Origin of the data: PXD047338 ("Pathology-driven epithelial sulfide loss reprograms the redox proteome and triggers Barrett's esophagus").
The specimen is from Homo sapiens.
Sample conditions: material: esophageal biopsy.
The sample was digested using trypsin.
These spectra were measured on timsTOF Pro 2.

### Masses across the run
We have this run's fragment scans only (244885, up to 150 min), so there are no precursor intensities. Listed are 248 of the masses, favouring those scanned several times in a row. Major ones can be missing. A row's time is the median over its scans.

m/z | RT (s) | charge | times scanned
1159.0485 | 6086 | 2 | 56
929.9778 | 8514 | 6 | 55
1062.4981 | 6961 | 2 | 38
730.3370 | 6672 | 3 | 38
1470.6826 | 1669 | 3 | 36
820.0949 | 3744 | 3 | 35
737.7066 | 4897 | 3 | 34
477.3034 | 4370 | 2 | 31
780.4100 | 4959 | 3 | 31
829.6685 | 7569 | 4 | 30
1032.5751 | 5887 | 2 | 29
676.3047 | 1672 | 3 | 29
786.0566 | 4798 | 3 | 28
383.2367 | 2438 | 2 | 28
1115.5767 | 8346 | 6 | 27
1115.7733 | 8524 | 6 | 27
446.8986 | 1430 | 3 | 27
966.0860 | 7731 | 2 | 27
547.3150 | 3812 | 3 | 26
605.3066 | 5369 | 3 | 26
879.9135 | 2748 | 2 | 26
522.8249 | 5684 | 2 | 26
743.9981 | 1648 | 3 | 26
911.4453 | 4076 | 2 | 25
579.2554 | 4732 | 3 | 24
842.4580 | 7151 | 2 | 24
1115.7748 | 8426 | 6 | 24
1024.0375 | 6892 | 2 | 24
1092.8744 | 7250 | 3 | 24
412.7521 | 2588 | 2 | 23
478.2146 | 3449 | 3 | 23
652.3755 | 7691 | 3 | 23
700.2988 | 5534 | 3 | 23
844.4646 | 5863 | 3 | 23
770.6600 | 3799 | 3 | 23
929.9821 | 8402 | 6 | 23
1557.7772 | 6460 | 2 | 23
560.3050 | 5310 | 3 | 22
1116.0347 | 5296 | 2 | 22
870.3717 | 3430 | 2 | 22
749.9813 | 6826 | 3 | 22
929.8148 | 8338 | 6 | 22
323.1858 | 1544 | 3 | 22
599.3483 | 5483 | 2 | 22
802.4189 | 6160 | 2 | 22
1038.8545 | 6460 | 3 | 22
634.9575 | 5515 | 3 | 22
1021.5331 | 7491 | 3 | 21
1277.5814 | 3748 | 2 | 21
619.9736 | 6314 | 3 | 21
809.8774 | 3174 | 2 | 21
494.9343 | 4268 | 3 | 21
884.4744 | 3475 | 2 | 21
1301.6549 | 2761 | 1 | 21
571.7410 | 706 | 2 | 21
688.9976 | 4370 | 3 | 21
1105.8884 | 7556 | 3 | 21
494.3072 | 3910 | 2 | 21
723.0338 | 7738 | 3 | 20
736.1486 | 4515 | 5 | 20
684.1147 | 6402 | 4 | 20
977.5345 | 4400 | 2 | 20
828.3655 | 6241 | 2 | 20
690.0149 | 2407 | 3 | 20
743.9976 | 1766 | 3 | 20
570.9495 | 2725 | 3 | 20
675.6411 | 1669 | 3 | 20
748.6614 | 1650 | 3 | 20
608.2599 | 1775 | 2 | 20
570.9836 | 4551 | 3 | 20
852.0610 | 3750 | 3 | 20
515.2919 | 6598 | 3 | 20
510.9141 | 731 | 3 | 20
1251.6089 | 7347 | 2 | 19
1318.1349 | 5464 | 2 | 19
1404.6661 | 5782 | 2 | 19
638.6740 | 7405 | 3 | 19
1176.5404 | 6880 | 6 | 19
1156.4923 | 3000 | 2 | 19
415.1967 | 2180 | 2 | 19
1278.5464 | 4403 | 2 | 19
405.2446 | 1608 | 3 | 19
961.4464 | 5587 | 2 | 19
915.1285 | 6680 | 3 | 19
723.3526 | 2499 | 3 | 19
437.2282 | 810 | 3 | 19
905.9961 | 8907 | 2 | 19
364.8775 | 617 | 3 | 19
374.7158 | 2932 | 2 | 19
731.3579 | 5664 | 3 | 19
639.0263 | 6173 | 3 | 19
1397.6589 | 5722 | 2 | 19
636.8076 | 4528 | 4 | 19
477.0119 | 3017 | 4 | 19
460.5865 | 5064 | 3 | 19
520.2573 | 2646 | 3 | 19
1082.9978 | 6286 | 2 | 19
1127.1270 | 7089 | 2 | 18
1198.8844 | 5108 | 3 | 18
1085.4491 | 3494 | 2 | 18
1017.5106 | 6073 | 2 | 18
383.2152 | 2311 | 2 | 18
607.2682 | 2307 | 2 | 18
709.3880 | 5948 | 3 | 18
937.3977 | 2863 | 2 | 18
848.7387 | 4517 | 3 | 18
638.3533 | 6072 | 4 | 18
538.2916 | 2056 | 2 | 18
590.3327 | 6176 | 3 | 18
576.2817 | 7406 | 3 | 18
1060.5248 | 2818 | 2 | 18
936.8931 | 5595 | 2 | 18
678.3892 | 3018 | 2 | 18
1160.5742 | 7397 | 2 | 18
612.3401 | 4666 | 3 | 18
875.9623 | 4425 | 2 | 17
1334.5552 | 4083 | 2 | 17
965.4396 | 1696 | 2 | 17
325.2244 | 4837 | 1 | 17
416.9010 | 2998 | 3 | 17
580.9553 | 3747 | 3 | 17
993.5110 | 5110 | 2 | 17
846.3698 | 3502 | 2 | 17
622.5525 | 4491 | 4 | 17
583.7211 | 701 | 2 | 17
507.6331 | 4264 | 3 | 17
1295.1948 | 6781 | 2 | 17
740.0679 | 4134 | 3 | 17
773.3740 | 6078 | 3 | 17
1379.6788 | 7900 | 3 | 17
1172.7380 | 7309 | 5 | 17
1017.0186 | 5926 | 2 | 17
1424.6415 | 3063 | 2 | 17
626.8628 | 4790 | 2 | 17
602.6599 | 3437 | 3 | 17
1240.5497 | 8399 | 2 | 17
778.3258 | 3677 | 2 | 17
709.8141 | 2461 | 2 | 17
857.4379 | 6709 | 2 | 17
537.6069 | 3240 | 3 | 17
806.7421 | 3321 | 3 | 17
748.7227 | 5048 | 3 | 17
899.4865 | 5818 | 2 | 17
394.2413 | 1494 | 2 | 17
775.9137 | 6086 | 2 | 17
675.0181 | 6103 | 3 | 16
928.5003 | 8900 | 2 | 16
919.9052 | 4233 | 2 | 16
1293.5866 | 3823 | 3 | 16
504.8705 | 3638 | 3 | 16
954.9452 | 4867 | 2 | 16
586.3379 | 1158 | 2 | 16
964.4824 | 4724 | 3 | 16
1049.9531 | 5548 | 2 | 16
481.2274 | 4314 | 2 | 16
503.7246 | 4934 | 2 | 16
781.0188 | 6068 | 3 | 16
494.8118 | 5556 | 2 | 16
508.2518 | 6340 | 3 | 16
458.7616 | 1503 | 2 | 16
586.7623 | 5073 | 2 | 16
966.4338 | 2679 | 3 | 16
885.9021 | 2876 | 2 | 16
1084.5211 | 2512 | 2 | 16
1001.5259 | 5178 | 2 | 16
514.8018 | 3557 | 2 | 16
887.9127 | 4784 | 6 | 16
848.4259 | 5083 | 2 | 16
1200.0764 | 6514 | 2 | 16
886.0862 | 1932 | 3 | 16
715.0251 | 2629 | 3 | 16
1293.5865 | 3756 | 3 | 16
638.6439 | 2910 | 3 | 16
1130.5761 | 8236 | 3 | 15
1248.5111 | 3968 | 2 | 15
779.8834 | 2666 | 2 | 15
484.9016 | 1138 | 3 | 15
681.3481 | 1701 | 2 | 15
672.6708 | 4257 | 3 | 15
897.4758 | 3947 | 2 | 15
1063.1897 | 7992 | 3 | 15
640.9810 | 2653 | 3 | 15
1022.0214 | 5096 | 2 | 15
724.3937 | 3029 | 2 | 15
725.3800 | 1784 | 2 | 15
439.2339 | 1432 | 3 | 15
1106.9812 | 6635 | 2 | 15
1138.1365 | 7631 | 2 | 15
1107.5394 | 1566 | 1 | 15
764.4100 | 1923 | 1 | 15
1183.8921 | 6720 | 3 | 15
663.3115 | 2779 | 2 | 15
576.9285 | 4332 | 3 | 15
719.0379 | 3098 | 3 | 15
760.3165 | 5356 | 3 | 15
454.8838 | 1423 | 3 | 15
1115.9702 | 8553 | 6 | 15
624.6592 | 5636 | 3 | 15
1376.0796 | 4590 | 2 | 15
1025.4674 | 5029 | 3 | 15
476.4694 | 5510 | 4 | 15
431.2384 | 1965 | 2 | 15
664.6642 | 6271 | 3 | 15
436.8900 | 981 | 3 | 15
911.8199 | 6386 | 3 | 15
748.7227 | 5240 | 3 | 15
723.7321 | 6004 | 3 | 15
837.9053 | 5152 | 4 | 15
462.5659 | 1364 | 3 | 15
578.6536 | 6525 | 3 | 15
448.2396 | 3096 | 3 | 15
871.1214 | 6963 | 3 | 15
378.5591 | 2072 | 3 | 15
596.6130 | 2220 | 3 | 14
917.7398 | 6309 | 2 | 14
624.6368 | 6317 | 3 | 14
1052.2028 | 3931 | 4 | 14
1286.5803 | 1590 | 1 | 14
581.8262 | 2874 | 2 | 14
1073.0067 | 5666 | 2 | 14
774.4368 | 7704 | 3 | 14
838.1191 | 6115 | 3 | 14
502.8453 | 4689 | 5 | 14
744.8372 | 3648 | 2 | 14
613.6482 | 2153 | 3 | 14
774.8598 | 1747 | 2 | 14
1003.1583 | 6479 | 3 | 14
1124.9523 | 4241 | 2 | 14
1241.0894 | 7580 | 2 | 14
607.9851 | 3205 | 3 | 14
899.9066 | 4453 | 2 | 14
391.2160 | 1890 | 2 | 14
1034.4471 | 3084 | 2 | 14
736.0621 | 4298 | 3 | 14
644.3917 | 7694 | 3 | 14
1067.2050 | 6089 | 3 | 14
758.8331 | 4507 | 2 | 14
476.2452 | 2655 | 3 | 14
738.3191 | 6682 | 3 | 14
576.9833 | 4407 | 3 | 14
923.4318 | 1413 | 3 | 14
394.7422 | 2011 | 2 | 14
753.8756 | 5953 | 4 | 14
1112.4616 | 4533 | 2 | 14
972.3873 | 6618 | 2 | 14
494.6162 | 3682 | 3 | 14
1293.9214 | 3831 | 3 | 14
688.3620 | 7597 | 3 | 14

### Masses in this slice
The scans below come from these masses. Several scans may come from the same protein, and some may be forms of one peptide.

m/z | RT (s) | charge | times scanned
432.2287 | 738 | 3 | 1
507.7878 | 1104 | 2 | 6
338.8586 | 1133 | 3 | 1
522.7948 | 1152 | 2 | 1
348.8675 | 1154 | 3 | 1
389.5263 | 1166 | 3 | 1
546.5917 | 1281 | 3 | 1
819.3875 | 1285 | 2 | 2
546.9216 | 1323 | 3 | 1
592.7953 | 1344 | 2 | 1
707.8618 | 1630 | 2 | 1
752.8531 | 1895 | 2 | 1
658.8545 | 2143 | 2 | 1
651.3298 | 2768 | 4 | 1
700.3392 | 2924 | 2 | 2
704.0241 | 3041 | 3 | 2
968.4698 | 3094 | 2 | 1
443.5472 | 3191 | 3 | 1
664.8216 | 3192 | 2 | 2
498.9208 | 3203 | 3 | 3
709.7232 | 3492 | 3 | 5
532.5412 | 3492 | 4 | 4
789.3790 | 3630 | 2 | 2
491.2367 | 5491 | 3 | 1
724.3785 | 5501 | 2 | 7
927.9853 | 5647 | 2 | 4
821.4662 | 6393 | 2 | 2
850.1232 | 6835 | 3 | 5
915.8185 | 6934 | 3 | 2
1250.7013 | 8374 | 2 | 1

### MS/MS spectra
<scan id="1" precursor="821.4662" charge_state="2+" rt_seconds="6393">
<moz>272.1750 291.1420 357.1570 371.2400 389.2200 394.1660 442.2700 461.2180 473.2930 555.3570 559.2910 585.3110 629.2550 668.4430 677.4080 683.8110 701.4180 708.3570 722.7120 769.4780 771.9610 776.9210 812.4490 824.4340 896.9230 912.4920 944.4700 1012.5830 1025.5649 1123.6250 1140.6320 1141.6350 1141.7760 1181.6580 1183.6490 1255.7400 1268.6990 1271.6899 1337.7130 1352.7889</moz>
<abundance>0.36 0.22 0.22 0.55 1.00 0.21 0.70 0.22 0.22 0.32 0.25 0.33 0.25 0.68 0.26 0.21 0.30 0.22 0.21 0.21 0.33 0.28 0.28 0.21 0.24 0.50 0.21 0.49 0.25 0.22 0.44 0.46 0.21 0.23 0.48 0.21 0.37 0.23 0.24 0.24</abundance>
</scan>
Annotated peaks: 272.18 is y2+, 371.24 is y3+, 442.27 is y4+, 555.36 is y5+, 668.44 is y6+, 769.48 is y7+, 1012.58 is y9+, 1140.63 is y10+, 1352.79 is y12+, 389.22 is b3+, 1271.69 is b11+, 1123.63 is y10-NH3+, 1183.65 is b10-NH3+, 812.45 is prec-H2O++, 1141.64 is y10+ M+1
Match: VW(+3.99)VLQDQTLIAVPR - 0.90

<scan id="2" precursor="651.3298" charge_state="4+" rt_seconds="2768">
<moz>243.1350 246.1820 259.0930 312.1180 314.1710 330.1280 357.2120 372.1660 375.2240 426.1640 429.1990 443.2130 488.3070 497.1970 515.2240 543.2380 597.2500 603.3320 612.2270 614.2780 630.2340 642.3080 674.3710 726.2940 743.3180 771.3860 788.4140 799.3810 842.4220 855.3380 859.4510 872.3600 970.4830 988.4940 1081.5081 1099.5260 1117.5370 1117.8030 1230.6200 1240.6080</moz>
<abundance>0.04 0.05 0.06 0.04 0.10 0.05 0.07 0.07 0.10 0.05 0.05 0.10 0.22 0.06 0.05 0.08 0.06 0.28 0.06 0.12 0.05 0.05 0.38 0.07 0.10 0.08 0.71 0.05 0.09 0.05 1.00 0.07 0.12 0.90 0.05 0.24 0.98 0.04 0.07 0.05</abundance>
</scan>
Annotated peaks: -
Match: unknown

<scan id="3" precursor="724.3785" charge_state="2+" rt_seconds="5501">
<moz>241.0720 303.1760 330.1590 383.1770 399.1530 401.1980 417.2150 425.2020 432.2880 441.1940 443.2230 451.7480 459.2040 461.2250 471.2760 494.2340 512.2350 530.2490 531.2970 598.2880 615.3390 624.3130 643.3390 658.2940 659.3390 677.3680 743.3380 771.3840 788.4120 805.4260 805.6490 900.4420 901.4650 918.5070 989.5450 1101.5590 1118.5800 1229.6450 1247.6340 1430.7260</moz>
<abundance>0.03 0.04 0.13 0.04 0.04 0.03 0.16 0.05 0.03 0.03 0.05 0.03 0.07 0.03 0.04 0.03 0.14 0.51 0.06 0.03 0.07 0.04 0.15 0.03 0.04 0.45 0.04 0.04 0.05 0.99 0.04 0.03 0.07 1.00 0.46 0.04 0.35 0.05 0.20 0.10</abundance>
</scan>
Annotated peaks: 303.18 is y2+, 417.22 is y3+, 677.37 is y5+, 805.43 is y6+, 918.51 is y7+, 989.55 is y8+, 1118.58 is y9+, 1247.63 is y10+, 624.31 is y10++, 330.16 is b3+, 459.20 is b4+, 530.25 is b5+, 771.38 is b7+, 788.41 is y6-NH3+, 1101.56 is y9-NH3+, 441.19 is b4-H2O+, 512.24 is b5-H2O+, 900.44 is b8-H2O+
Match: SLEEAIQFINQR - 0.99

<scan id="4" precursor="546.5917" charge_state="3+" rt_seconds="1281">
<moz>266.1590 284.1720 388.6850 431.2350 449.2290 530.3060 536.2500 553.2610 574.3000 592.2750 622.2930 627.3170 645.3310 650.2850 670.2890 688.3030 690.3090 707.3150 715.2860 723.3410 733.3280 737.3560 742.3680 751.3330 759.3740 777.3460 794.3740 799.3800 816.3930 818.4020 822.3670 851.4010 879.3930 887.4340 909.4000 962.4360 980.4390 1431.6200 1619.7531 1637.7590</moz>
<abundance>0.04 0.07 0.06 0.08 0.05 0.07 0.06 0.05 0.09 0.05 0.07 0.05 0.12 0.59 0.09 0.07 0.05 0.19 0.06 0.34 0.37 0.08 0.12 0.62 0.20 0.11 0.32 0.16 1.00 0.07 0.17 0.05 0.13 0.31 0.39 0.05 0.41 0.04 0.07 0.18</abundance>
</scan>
Annotated peaks: 284.17 is y2+, 431.24 is y3+, 530.31 is y4+, 645.33 is y5+, 759.37 is y6+, 816.39 is y7+, 887.43 is y8+, 536.25 is b4+, 650.29 is b5+, 751.33 is b6+, 822.37 is b7+, 879.39 is b8+, 266.16 is y2-H2O+, 627.32 is y5-H2O+, 799.38 is y7-NH3+, 733.33 is b6-H2O+, 622.29 is a5+, 723.34 is a6+, 851.40 is a8+, 1637.76 is prec+
Match: YRESNTAGNDVFHK - 0.99
Probably mixed in: IADGYEQAAR (2+), giving 737.36 is y6+, 794.37 is y7+, 909.40 is y8+, 980.44 is y9+

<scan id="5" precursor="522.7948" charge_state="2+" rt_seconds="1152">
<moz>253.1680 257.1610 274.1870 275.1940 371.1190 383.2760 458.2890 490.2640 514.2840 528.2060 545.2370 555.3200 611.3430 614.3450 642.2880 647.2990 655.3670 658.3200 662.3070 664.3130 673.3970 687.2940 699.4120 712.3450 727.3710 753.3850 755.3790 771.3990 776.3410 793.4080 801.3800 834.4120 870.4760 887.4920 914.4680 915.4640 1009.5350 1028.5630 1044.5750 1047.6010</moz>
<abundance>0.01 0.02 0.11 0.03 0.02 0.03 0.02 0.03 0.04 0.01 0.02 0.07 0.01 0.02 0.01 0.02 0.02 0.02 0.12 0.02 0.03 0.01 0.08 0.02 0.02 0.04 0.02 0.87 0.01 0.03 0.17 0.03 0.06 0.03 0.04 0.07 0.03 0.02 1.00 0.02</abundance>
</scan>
Annotated peaks: 274.19 is y2+, 490.26 is y4+, 662.31 is y6+, 383.28 is b3+, 555.32 is b5+, 771.40 is b7+, 870.48 is b8+, 257.16 is y2-NH3+, 801.38 is y7-NH3+, 914.47 is y8-NH3+, 753.39 is b7-H2O+, 514.28 is prec-NH3++, 1044.58 is prec+
Match: LLRGDTDVR - 0.99

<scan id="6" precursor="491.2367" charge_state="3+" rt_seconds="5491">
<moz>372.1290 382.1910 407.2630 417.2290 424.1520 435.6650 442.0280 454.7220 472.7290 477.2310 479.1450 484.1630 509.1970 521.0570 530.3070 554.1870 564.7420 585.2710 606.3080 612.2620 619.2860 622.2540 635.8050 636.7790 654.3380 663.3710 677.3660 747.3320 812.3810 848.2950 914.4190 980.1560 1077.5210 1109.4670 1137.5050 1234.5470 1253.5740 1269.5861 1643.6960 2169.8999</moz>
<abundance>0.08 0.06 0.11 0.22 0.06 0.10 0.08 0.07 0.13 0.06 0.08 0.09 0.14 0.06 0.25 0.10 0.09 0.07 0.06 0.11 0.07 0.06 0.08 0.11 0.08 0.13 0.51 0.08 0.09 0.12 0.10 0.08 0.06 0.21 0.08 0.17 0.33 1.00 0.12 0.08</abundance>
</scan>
Annotated peaks: 530.31 is y4+, 677.37 is y5+, 1253.57 is y10-H2O+
Match: SLEEAIQFINQR + an aluminium ion in place of three protons (+23.958 Da) (site open) - 0.40 or anything else - 0.60

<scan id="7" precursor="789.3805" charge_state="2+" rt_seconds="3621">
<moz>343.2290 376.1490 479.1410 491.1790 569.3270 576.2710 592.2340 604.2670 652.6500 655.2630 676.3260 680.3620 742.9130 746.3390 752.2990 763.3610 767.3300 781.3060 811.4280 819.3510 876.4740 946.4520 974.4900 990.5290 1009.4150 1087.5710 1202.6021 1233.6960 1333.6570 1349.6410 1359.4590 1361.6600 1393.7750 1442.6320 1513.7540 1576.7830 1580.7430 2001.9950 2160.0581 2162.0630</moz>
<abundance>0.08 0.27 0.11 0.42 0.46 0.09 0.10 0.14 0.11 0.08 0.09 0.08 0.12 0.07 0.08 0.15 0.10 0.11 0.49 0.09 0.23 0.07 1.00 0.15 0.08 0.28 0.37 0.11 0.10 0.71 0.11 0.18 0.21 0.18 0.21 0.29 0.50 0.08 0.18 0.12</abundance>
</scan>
Annotated peaks: 343.23 is y3+, 569.33 is y5+, 811.43 is y7+, 974.49 is y8+, 1087.57 is y9+, 1202.60 is y10+, 1349.64 is y11+, 376.15 is b3+, 491.18 is b4+, 604.27 is b5+, 767.33 is b6+, 1009.42 is b8+, 680.36 is y6-NH3+, 576.27 is a5+
Match: DIM(+15.99)DLYNQPEPVK - 0.99

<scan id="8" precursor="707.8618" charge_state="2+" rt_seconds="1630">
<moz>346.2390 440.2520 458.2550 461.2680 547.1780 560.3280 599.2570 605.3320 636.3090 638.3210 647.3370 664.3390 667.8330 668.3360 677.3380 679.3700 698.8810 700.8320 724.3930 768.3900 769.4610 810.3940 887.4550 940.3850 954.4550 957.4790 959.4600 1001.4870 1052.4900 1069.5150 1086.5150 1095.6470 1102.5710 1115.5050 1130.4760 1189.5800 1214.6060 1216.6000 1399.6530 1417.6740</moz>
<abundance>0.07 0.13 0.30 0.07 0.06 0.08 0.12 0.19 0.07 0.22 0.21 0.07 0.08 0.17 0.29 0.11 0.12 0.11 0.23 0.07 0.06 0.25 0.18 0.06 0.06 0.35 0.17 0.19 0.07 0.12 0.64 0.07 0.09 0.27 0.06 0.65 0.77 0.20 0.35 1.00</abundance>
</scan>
Annotated peaks: 346.24 is y3+, 461.27 is y4+, 647.34 is y6+, 810.39 is y7+, 957.48 is y8+, 1086.52 is y9+, 1214.61 is y10+, 664.34 is y11++, 458.26 is b4+, 605.33 is b5+, 768.39 is b6+, 954.46 is b8+, 440.25 is b4-H2O+
Match: SLKEFYGEDAKK - 0.99

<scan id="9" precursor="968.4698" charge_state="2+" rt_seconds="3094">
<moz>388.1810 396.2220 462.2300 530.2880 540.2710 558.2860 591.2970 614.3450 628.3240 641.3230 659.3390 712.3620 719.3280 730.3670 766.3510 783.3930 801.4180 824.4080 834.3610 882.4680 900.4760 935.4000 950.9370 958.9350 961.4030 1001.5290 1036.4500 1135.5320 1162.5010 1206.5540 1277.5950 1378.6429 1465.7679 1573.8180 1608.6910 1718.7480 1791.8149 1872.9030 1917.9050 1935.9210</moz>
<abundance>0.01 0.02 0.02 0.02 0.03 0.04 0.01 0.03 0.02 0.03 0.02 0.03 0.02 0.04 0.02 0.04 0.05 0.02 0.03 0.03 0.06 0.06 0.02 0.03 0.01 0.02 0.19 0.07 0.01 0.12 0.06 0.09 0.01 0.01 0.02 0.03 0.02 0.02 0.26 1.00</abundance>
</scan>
Annotated peaks: 462.23 is y4+, 719.33 is y6+, 834.36 is y7+, 935.40 is y8+, 1036.45 is y9+, 1135.53 is y10+, 1206.55 is y11+, 1277.60 is y12+, 1378.64 is y13+, 824.41 is y16++, 388.18 is b5+, 558.29 is b7+, 659.34 is b8+, 730.37 is b9+, 801.42 is b10+, 900.48 is b11+, 1001.53 is b12+, 766.35 is y15-NH3++, 540.27 is b7-H2O+, 641.32 is b8-H2O+, 712.36 is b9-H2O+, 783.39 is b10-H2O+, 882.47 is b11-H2O+, 530.29 is a7+, 1935.92 is prec+
Match: GSSGVGLTAAVTTDQETGER - 0.99

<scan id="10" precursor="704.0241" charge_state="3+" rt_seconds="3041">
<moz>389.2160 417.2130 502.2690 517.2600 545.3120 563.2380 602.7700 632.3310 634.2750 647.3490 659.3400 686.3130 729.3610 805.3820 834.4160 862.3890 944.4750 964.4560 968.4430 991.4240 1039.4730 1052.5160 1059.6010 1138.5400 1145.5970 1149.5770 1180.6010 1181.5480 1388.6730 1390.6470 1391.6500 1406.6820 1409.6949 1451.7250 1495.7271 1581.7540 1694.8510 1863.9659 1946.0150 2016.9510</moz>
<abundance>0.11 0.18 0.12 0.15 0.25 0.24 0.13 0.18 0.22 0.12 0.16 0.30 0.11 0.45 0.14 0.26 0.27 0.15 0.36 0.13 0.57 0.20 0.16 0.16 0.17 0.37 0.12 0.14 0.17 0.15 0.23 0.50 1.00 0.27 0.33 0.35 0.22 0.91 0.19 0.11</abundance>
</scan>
Annotated peaks: 805.38 is y9+, 968.44 is y10+, 1039.47 is y11+, 1138.54 is y12+, 1451.73 is y15+, 1863.97 is y19+, 417.21 is b4+, 659.34 is b6+
Match: VM(+15.99)GLIEGQKVAYGGTGDAATR - 0.90

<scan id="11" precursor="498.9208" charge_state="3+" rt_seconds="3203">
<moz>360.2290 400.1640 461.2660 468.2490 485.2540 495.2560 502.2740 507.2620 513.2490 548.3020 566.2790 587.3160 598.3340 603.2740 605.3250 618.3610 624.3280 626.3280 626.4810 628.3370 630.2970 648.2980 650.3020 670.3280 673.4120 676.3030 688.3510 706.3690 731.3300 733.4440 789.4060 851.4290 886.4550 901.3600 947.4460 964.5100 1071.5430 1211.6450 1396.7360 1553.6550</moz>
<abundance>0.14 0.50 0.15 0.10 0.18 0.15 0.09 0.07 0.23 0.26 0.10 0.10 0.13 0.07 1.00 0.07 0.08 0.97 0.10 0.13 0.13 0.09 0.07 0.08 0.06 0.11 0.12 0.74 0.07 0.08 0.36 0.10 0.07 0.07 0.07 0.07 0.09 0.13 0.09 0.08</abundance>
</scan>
Annotated peaks: 360.23 is y4+, 461.27 is y5+, 548.30 is y6+, 605.33 is y7+, 706.37 is y8+, 400.16 is b3+, 513.25 is b4+, 626.33 is b5+, 789.41 is b6+, 947.45 is b8+, 587.32 is y7-H2O+, 688.35 is y8-H2O+, 851.43 is y9-H2O+, 964.51 is y10-H2O+, 598.33 is a5+
Match: FDHILYTGSTGVGK - 0.99

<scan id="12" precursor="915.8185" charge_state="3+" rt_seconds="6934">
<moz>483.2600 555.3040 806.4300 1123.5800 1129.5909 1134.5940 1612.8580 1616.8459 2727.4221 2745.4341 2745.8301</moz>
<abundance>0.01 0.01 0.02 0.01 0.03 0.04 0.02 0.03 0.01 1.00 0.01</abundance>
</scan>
Annotated peaks: 1134.59 is y10+, 1616.85 is y15+, 1129.59 is b10+, 806.43 is b15++, 2745.43 is prec+
Match: RSPDVLKDFAPGSQLPILLYDSDAK - 0.60 or anything else - 0.40

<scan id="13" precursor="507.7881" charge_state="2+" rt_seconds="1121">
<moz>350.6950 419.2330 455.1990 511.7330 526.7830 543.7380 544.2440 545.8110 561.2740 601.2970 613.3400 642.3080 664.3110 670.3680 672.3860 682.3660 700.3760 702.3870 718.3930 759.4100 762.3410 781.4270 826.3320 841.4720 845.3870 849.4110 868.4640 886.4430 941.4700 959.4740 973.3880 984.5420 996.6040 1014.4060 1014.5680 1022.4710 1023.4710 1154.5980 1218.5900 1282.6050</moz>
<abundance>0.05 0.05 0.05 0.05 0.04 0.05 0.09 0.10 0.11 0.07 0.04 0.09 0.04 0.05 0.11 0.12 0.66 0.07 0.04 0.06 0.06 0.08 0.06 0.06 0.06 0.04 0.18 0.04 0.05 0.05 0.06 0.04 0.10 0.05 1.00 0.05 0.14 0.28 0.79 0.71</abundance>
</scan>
Annotated peaks: 759.41 is y7+, 419.23 is b3+, 613.34 is b5+, 700.38 is b6+, 350.70 is b6++, 868.46 is b8+, 682.37 is b6-H2O+, 1014.57 is prec+
Match: VRYPPSPAK - 0.99

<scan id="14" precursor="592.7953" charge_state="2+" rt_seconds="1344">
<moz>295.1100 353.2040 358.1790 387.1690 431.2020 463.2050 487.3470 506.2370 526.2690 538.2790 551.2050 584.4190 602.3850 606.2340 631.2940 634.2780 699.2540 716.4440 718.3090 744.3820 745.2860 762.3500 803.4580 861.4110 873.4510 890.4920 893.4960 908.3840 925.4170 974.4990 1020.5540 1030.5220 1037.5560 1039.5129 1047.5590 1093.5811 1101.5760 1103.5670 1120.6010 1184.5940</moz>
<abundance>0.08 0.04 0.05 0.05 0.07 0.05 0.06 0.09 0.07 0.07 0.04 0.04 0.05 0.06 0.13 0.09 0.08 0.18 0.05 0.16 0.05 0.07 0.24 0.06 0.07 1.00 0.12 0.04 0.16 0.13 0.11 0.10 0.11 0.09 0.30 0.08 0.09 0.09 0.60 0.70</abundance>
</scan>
Annotated peaks: 602.39 is y5+, 803.46 is y7+, 890.49 is y8+, 1037.56 is y9+, 295.11 is b2+, 925.42 is b8+, 463.21 is b8++, 861.41 is b8-CH4SO+, 908.38 is b8-NH3+, 1184.59 is prec+
Match: M(+15.99)FSSNDKVIK - 0.99

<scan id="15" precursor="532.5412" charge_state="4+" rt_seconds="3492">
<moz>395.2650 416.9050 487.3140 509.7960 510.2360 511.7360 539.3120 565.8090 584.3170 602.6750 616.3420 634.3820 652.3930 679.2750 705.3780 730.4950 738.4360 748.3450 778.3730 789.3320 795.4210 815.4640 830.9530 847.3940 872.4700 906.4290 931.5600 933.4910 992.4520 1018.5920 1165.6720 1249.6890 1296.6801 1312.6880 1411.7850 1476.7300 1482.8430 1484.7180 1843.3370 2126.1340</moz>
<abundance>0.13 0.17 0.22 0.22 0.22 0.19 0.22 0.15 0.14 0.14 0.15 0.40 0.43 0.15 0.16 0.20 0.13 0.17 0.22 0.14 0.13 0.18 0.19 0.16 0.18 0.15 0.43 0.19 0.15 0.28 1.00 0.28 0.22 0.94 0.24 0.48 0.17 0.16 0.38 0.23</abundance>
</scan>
Annotated peaks: 730.50 is y6+, 931.56 is y8+, 1018.59 is y9+, 509.80 is y9++, 1165.67 is y10+, 1312.69 is y11+, 539.31 is b5+, 652.39 is b6+, 815.46 is b7+, 634.38 is b6-H2O+, 748.35 is b13-NH3++, 395.27 is int(PLAL)
Match: EKPLALYM(+15.99)FSSNDKVIKK - 0.90

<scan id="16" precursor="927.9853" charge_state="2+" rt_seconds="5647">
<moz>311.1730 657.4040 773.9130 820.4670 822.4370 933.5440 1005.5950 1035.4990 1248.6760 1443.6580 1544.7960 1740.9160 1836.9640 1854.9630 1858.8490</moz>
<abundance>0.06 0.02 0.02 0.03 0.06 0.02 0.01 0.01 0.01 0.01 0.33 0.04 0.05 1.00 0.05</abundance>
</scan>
Annotated peaks: 657.40 is y5+, 820.47 is y6+, 933.54 is y7+, 1248.68 is y10+, 1544.80 is y13+, 822.44 is y14++, 1740.92 is y15+, 311.17 is b3+, 1035.50 is b10+, 1854.96 is prec+
Match: NPVPAQDEALYQQLLR - 0.90

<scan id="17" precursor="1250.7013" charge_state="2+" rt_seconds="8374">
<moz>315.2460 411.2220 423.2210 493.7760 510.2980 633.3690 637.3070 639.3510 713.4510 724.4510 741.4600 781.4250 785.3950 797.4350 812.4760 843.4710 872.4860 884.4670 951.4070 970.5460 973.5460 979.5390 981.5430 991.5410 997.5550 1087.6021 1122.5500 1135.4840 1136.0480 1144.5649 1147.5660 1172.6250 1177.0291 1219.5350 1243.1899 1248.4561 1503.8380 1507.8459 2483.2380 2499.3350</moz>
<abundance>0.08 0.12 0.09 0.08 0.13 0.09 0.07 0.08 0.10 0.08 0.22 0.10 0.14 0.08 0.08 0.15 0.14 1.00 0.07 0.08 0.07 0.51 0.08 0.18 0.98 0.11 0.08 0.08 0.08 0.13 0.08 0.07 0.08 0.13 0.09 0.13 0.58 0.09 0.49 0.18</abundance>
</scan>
Annotated peaks: 1503.84 is y14+, 785.40 is b7+, 884.47 is b8+, 997.56 is b9+, 411.22 is b4-H2O+, 510.30 is b5-H2O+, 979.54 is b9-H2O+, 423.22 is int(PPVE)
Match: DLVTVEQVLPPVEPIPLGELSQK - 0.60 or anything else - 0.40

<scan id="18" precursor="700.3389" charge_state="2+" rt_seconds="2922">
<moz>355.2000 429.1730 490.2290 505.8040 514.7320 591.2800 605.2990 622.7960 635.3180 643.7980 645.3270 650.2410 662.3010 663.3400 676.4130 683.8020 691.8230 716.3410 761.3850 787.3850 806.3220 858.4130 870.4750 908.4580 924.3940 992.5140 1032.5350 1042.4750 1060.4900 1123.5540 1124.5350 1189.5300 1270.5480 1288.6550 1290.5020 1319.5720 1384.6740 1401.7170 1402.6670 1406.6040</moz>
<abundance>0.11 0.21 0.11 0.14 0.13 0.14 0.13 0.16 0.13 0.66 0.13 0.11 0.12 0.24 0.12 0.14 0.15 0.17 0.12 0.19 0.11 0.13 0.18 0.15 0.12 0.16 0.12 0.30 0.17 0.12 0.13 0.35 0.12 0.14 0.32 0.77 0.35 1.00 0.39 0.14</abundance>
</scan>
Annotated peaks: 716.34 is y6+, 787.39 is y7+, 858.41 is y8+, 1060.49 is y9+, 1189.53 is y10+, 643.80 is y11++, 1124.54 is b10+, 1042.48 is y9-H2O+, 691.82 is prec-NH3++, 429.17 is int(PEW(+15.99))
Match: LPEW(+15.99)AADEPVEK - 0.75 or anything else - 0.25

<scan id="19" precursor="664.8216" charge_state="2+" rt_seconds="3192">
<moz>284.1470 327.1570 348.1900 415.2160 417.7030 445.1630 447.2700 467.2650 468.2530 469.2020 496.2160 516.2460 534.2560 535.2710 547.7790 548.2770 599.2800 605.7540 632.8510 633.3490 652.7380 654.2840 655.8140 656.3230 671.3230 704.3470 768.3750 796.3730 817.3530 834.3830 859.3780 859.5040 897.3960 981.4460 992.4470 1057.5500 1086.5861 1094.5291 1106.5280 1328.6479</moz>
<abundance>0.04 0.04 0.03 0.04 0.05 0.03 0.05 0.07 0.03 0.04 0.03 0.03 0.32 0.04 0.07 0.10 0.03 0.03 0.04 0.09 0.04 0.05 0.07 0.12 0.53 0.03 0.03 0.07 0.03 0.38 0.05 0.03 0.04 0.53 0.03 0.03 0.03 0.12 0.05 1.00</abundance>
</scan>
Annotated peaks: 534.26 is y5+, 671.32 is y6+, 834.38 is y7+, 417.70 is y7++, 981.45 is y8+, 1094.53 is y9+, 547.78 is y9++, 348.19 is b3+, 516.25 is y5-H2O+, 654.28 is y6-NH3+, 327.16 is y6-H2O++, 817.35 is y7-NH3+, 992.45 is b8-H2O+, 655.81 is prec-H2O++
Match: SFLFYHSQSGR - 0.99

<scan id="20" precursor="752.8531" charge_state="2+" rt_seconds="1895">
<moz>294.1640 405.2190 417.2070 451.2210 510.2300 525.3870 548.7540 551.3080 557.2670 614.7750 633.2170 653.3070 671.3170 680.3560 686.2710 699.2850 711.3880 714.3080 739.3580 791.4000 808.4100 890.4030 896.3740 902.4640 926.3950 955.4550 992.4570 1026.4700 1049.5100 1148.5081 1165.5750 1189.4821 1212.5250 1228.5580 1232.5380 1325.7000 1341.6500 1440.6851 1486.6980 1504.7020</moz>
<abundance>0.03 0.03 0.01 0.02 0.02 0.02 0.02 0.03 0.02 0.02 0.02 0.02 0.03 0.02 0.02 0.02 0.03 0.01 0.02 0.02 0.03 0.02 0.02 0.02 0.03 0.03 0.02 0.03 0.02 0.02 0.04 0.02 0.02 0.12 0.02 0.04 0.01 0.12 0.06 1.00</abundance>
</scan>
Annotated peaks: 551.31 is y4+, 680.36 is y5+, 808.41 is y6+, 955.46 is y7+, 1026.47 is y8+, 557.27 is y9++, 1228.56 is y10+, 614.78 is y10++, 1341.65 is y11+, 671.32 is y11++, 405.22 is y3-H2O+, 791.40 is y6-NH3+, 548.75 is y9-NH3++
Match: YLDSAM(+15.99)QEKEFK - 0.99

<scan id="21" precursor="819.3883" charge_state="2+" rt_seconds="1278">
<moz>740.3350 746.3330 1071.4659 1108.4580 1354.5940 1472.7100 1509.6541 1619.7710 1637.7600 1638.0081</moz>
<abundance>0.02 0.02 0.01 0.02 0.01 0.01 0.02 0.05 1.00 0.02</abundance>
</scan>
Annotated peaks: 1108.46 is b10+, 1354.59 is b12+, 746.33 is b13++, 1637.76 is prec+
Match: YRESNTAGNDVFHK - 0.60 or anything else - 0.40

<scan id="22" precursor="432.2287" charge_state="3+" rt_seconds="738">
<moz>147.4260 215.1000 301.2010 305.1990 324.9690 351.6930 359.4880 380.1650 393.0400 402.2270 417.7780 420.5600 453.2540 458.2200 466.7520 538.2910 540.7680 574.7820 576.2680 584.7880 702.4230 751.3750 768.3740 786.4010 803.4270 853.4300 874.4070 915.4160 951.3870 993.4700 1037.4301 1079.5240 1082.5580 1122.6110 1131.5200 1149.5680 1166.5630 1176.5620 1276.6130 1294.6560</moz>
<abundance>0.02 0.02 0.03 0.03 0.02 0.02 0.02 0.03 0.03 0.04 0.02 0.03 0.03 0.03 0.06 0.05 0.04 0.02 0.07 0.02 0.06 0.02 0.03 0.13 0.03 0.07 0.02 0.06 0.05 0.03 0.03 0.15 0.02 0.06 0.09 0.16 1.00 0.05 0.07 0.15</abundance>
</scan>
Annotated peaks: 351.69 is y5++, 803.43 is y6+, 1079.52 is y8+, 1166.56 is y9+, 538.29 is y4-NH3+, 786.40 is y6-NH3+, 458.22 is y7-NH3++, 574.78 is y9-H2O++, 576.27 is b5-NH3+
Match: KSFETFSHRR - 0.85 or anything else - 0.15

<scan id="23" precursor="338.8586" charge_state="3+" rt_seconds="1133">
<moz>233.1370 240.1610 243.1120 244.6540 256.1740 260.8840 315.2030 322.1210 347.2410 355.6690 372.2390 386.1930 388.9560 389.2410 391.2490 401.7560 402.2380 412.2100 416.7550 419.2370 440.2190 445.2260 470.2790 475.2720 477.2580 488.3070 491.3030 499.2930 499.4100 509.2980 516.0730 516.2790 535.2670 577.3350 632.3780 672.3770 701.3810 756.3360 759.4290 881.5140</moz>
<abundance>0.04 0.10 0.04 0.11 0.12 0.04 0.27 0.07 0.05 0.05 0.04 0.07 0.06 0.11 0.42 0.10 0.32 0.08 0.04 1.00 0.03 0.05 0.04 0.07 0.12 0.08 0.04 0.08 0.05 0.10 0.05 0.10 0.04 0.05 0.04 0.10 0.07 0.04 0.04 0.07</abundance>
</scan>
Annotated peaks: 315.20 is y3+, 402.24 is y4+, 499.29 is y5+, 256.17 is b2+, 419.24 is b3+, 391.25 is a3+
Match: VRYPPSPAK - 0.90

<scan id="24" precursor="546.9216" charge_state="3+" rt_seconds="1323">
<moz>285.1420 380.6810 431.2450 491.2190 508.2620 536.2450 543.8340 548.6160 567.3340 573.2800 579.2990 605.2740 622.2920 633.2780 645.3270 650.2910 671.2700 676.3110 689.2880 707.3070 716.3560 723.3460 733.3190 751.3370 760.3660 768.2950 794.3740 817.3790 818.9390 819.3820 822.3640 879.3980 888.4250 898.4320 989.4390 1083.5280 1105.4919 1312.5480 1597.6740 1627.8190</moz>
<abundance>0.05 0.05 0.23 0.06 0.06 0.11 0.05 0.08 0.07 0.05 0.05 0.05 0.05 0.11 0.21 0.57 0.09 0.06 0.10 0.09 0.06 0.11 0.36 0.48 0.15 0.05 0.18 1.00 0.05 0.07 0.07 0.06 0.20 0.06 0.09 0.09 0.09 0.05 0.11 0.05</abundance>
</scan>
Against scan 4, this peptide measures about 0.99 Da heavier. Shared peaks include that scan's b4+, b5+, b6+, b7+, b8+, y3+ and y5+. Moved by the same mass: scan 4's y6+ to 760.37, y7+ to 817.38, y8+ to 888.43.
Annotated peaks: 431.25 is y3+, 645.33 is y5+, 760.37 is y6+, 380.68 is y6++, 817.38 is y7+, 888.43 is y8+, 536.25 is b4+, 650.29 is b5+, 751.34 is b6+, 822.36 is b7+, 879.40 is b8+, 733.32 is b6-H2O+, 622.29 is a5+, 723.35 is a6+, 794.37 is a7+
Match: YRESNTAGN(+0.98)DVFHK - 0.98

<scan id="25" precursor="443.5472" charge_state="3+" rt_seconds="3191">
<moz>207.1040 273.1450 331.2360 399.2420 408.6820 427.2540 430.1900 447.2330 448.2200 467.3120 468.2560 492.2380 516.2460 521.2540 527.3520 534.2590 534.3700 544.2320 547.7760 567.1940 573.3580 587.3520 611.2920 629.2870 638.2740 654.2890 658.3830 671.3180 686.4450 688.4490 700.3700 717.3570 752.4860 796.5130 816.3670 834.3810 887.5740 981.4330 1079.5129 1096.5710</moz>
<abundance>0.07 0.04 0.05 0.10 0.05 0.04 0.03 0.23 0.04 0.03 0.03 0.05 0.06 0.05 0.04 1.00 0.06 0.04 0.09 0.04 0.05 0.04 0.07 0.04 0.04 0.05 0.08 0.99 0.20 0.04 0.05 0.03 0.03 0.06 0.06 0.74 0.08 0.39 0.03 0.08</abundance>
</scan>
The same neutral mass as scan 19, in a different charge state and at about the same time. Shared peaks include that scan's y5+, y6+, y7+, y8+ and y9++.
Annotated peaks: 447.23 is y4+, 534.26 is y5+, 671.32 is y6+, 834.38 is y7+, 981.43 is y8+, 547.78 is y9++, 516.25 is y5-H2O+, 654.29 is y6-NH3+, 816.37 is y7-H2O+, 408.68 is y7-H2O++
Match: SFLFYHSQSGR - 0.99

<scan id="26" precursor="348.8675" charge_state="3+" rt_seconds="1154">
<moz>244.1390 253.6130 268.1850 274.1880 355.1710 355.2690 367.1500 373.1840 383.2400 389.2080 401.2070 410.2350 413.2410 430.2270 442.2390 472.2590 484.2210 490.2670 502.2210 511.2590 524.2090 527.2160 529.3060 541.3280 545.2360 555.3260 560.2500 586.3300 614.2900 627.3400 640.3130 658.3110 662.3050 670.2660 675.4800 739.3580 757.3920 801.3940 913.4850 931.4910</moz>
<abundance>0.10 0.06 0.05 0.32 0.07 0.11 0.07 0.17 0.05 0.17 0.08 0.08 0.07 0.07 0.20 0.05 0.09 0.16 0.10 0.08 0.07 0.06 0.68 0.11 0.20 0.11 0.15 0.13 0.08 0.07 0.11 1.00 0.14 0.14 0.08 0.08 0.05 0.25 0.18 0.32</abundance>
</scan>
Same neutral mass as scan 5, at another charge and at about the same time. The peaks in common include scan 5's b5+, y2+, y4+ and y6+.
Annotated peaks: 274.19 is y2+, 389.21 is y3+, 490.27 is y4+, 662.31 is y6+, 931.49 is y8+, 555.33 is b5+, 472.26 is y4-H2O+, 801.39 is y7-NH3+, 913.49 is y8-H2O+, 442.24 is int(LRGD)
Match: LLRGDTDVR - 0.90

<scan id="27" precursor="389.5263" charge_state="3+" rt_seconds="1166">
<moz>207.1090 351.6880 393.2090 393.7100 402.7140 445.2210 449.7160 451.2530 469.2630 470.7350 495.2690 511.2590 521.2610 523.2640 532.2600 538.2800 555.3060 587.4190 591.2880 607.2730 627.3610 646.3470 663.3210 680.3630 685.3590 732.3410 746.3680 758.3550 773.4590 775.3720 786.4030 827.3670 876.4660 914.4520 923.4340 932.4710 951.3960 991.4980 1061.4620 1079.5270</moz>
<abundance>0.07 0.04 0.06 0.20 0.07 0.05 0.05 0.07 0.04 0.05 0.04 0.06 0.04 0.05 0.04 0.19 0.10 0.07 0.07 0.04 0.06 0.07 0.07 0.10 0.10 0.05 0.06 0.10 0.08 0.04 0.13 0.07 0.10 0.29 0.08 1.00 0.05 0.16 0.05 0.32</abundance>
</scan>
Annotated peaks: 555.31 is y4+, 351.69 is y5++, 932.47 is y7+, 1079.53 is y8+, 451.25 is y3-NH3+, 538.28 is y4-NH3+, 685.36 is y5-NH3+, 786.40 is y6-NH3+, 393.21 is y6-H2O++, 393.71 is y6-NH3++, 914.45 is y7-H2O+, 207.11 is a2+
Match: SFETFSHRR - 0.98

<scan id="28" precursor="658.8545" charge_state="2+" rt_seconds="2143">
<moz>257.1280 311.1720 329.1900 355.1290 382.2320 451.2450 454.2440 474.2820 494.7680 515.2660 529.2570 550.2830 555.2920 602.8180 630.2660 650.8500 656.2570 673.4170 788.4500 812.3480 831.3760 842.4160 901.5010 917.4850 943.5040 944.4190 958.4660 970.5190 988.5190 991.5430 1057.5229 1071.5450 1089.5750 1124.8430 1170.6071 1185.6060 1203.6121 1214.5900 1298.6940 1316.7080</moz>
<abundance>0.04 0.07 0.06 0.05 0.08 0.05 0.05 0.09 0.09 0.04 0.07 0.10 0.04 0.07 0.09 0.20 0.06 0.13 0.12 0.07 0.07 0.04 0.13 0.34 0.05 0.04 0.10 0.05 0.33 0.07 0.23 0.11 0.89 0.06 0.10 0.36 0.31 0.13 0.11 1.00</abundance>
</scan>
Annotated peaks: 673.42 is y6+, 788.45 is y7+, 917.49 is y8+, 988.52 is y9+, 494.77 is y9++, 1089.58 is y10+, 1203.61 is y11+, 529.26 is b5+, 958.47 is b9+, 1057.52 is b10+, 1170.61 is b11+, 970.52 is y9-H2O+, 1185.61 is y11-H2O+, 311.17 is b3-H2O+, 1316.71 is prec+
Match: LNTAEDAKDVIK - 0.99

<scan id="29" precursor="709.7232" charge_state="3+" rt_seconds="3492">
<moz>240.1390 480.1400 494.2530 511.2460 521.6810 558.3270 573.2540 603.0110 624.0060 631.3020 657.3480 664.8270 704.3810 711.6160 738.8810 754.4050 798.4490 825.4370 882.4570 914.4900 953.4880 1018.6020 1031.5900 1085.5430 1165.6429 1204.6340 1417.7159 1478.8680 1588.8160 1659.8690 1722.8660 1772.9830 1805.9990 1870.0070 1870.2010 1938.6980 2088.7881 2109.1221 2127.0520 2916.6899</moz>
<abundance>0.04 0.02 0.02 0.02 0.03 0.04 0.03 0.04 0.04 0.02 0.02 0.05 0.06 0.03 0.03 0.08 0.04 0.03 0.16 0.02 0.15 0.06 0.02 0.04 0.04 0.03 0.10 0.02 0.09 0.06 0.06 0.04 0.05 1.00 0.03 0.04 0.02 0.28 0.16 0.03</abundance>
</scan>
Annotated peaks: 1018.60 is y9+, 1165.64 is y10+, 1588.82 is y13+, 1659.87 is y14+, 1772.98 is y15+, 1870.01 is y16+, 624.01 is y16+++, 1806.00 is y16-CH4SO+, 240.14 is b2-H2O+, 798.45 is b7-NH3+, 1722.87 is b15-NH3+, 558.33 is int(PLALY)
Match: EKPLALYM(+15.99)FSSNDKVIKK - 0.90

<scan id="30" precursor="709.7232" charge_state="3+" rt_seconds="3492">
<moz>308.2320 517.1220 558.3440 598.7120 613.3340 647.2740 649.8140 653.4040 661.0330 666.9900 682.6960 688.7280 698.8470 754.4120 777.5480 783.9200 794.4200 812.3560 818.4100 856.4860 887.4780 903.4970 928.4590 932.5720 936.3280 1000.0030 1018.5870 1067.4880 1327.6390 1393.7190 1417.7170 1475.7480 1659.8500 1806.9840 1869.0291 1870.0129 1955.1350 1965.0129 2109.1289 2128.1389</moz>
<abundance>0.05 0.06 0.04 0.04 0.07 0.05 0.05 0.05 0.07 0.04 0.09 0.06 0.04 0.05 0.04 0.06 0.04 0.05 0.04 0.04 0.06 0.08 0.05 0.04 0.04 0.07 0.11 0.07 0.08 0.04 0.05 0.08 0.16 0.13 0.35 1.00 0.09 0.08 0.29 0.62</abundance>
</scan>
The same precursor as scan 29 and at about the same time. Recurring here: that scan's y9+, y14+ and y16+.
Annotated peaks: 308.23 is y5++, 1018.59 is y9+, 1475.75 is y12+, 1659.85 is y14+, 1870.01 is y16+
Match: EKPLALYM(+15.99)FSSNDKVIKK - 0.90

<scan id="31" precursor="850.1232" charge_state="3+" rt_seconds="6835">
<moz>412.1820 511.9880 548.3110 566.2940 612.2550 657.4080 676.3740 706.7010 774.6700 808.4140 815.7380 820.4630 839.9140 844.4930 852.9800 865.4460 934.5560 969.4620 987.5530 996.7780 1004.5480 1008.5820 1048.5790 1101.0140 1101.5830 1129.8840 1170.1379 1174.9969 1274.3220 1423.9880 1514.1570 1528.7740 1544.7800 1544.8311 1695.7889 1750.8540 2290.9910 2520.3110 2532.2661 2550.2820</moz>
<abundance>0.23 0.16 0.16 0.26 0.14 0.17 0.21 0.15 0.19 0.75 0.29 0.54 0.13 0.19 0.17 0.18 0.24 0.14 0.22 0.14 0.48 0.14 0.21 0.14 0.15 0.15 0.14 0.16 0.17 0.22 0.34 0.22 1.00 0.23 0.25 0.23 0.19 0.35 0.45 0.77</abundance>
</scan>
Relative to scan 16, this peptide measures about 693.39 Da heavier. Recurring here: scan 16's y5+ and y6+. Shifted by that mass: that scan's b3+ to 1004.55 (b9+ here).
Annotated peaks: 657.41 is y5+, 820.46 is y6+, 1544.83 is y13+, 1048.58 is y18++, 566.29 is b5+, 1004.55 is b9+, 1544.78 is b14+, 808.41 is b15++, 987.55 is y8-NH3+, 676.37 is b6-H2O+, 412.18 is int(PAQD)
Match: FSAFIKNPVPAQDEALYQQLLR - 0.90

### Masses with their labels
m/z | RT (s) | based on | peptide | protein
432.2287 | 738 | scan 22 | KSFETFSHRR | ALDH3A1
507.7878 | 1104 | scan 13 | VRYPPSPAK | ALDH3A1
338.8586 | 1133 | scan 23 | VRYPPSPAK | ALDH3A1
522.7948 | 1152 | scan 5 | LLRGDTDVR | SPINT1
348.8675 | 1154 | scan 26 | LLRGDTDVR | SPINT1
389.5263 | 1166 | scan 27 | SFETFSHRR | ALDH3A1
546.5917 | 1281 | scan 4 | YRESNTAGNDVFHK | CLIC3
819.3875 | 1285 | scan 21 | YRESNTAGNDVFHK (uncertain) | CLIC3, if the peptide is right
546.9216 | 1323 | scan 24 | YRESNTAGN(+0.98)DVFHK | CLIC3
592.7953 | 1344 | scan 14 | M(+15.99)FSSNDKVIK | ALDH3A1
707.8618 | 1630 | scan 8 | SLKEFYGEDAKK | ALDH3A1
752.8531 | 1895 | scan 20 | YLDSAM(+15.99)QEKEFK | CLIC3
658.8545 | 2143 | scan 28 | LNTAEDAKDVIK | RANGAP1
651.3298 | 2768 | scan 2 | unknown | -
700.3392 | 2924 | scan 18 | LPEW(+15.99)AADEPVEK (uncertain) | ALDH3A1, if the peptide is right
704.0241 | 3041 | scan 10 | VM(+15.99)GLIEGQKVAYGGTGDAATR | ALDH3A1
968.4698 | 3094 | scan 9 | GSSGVGLTAAVTTDQETGER | MCM3
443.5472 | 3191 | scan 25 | SFLFYHSQSGR | IL36A
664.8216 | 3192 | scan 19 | SFLFYHSQSGR | IL36A
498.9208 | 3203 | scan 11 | FDHILYTGSTGVGK | ALDH3A1
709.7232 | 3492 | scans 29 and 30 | EKPLALYM(+15.99)FSSNDKVIKK | ALDH3A1
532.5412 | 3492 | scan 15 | EKPLALYM(+15.99)FSSNDKVIKK | ALDH3A1
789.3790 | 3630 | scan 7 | DIM(+15.99)DLYNQPEPVK | IL36A
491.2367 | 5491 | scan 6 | SLEEAIQFINQR with an aluminium ion in place of three protons (+23.958 Da); the site is not settled (only a guess) | ALDH3A1, if the peptide is right
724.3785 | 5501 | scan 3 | SLEEAIQFINQR | ALDH3A1
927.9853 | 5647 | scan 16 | NPVPAQDEALYQQLLR | CLIC3
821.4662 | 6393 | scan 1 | VW(+3.99)VLQDQTLIAVPR | IL36A
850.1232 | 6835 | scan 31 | FSAFIKNPVPAQDEALYQQLLR | CLIC3
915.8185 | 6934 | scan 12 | RSPDVLKDFAPGSQLPILLYDSDAK (uncertain) | CLIC3, if the peptide is right
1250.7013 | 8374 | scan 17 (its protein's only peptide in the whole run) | DLVTVEQVLPPVEPIPLGELSQK (uncertain) | FAM83F, if the peptide is right (rests on one peptide)

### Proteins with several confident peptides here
- Scans 1, 7, 19 and 25: 3 peptides of Interleukin-36 alpha (IL36A, Q9UHA7). These scans cover residues 22-35 and 91-114 of its 158 residues.
- Scans 3, 8, 10, 11, 13, 14, 15, 22, 23, 27, 29 and 30: 9 peptides of Aldehyde dehydrogenase, dimeric NADP-preferring (ALDH3A1, P30838). These scans cover residues 181-194, 267-278, 294-314, 347-376, 417-426 and 441-449 of its 453 residues. Scans 6 and 18 may belong here too.
- Scans 4, 16, 20, 24 and 31: 4 peptides of Chloride intracellular channel protein 3 (CLIC3, O95833). These scans cover residues 98-133 and 205-216 of its 236 residues. Scans 12 and 21 may belong here too.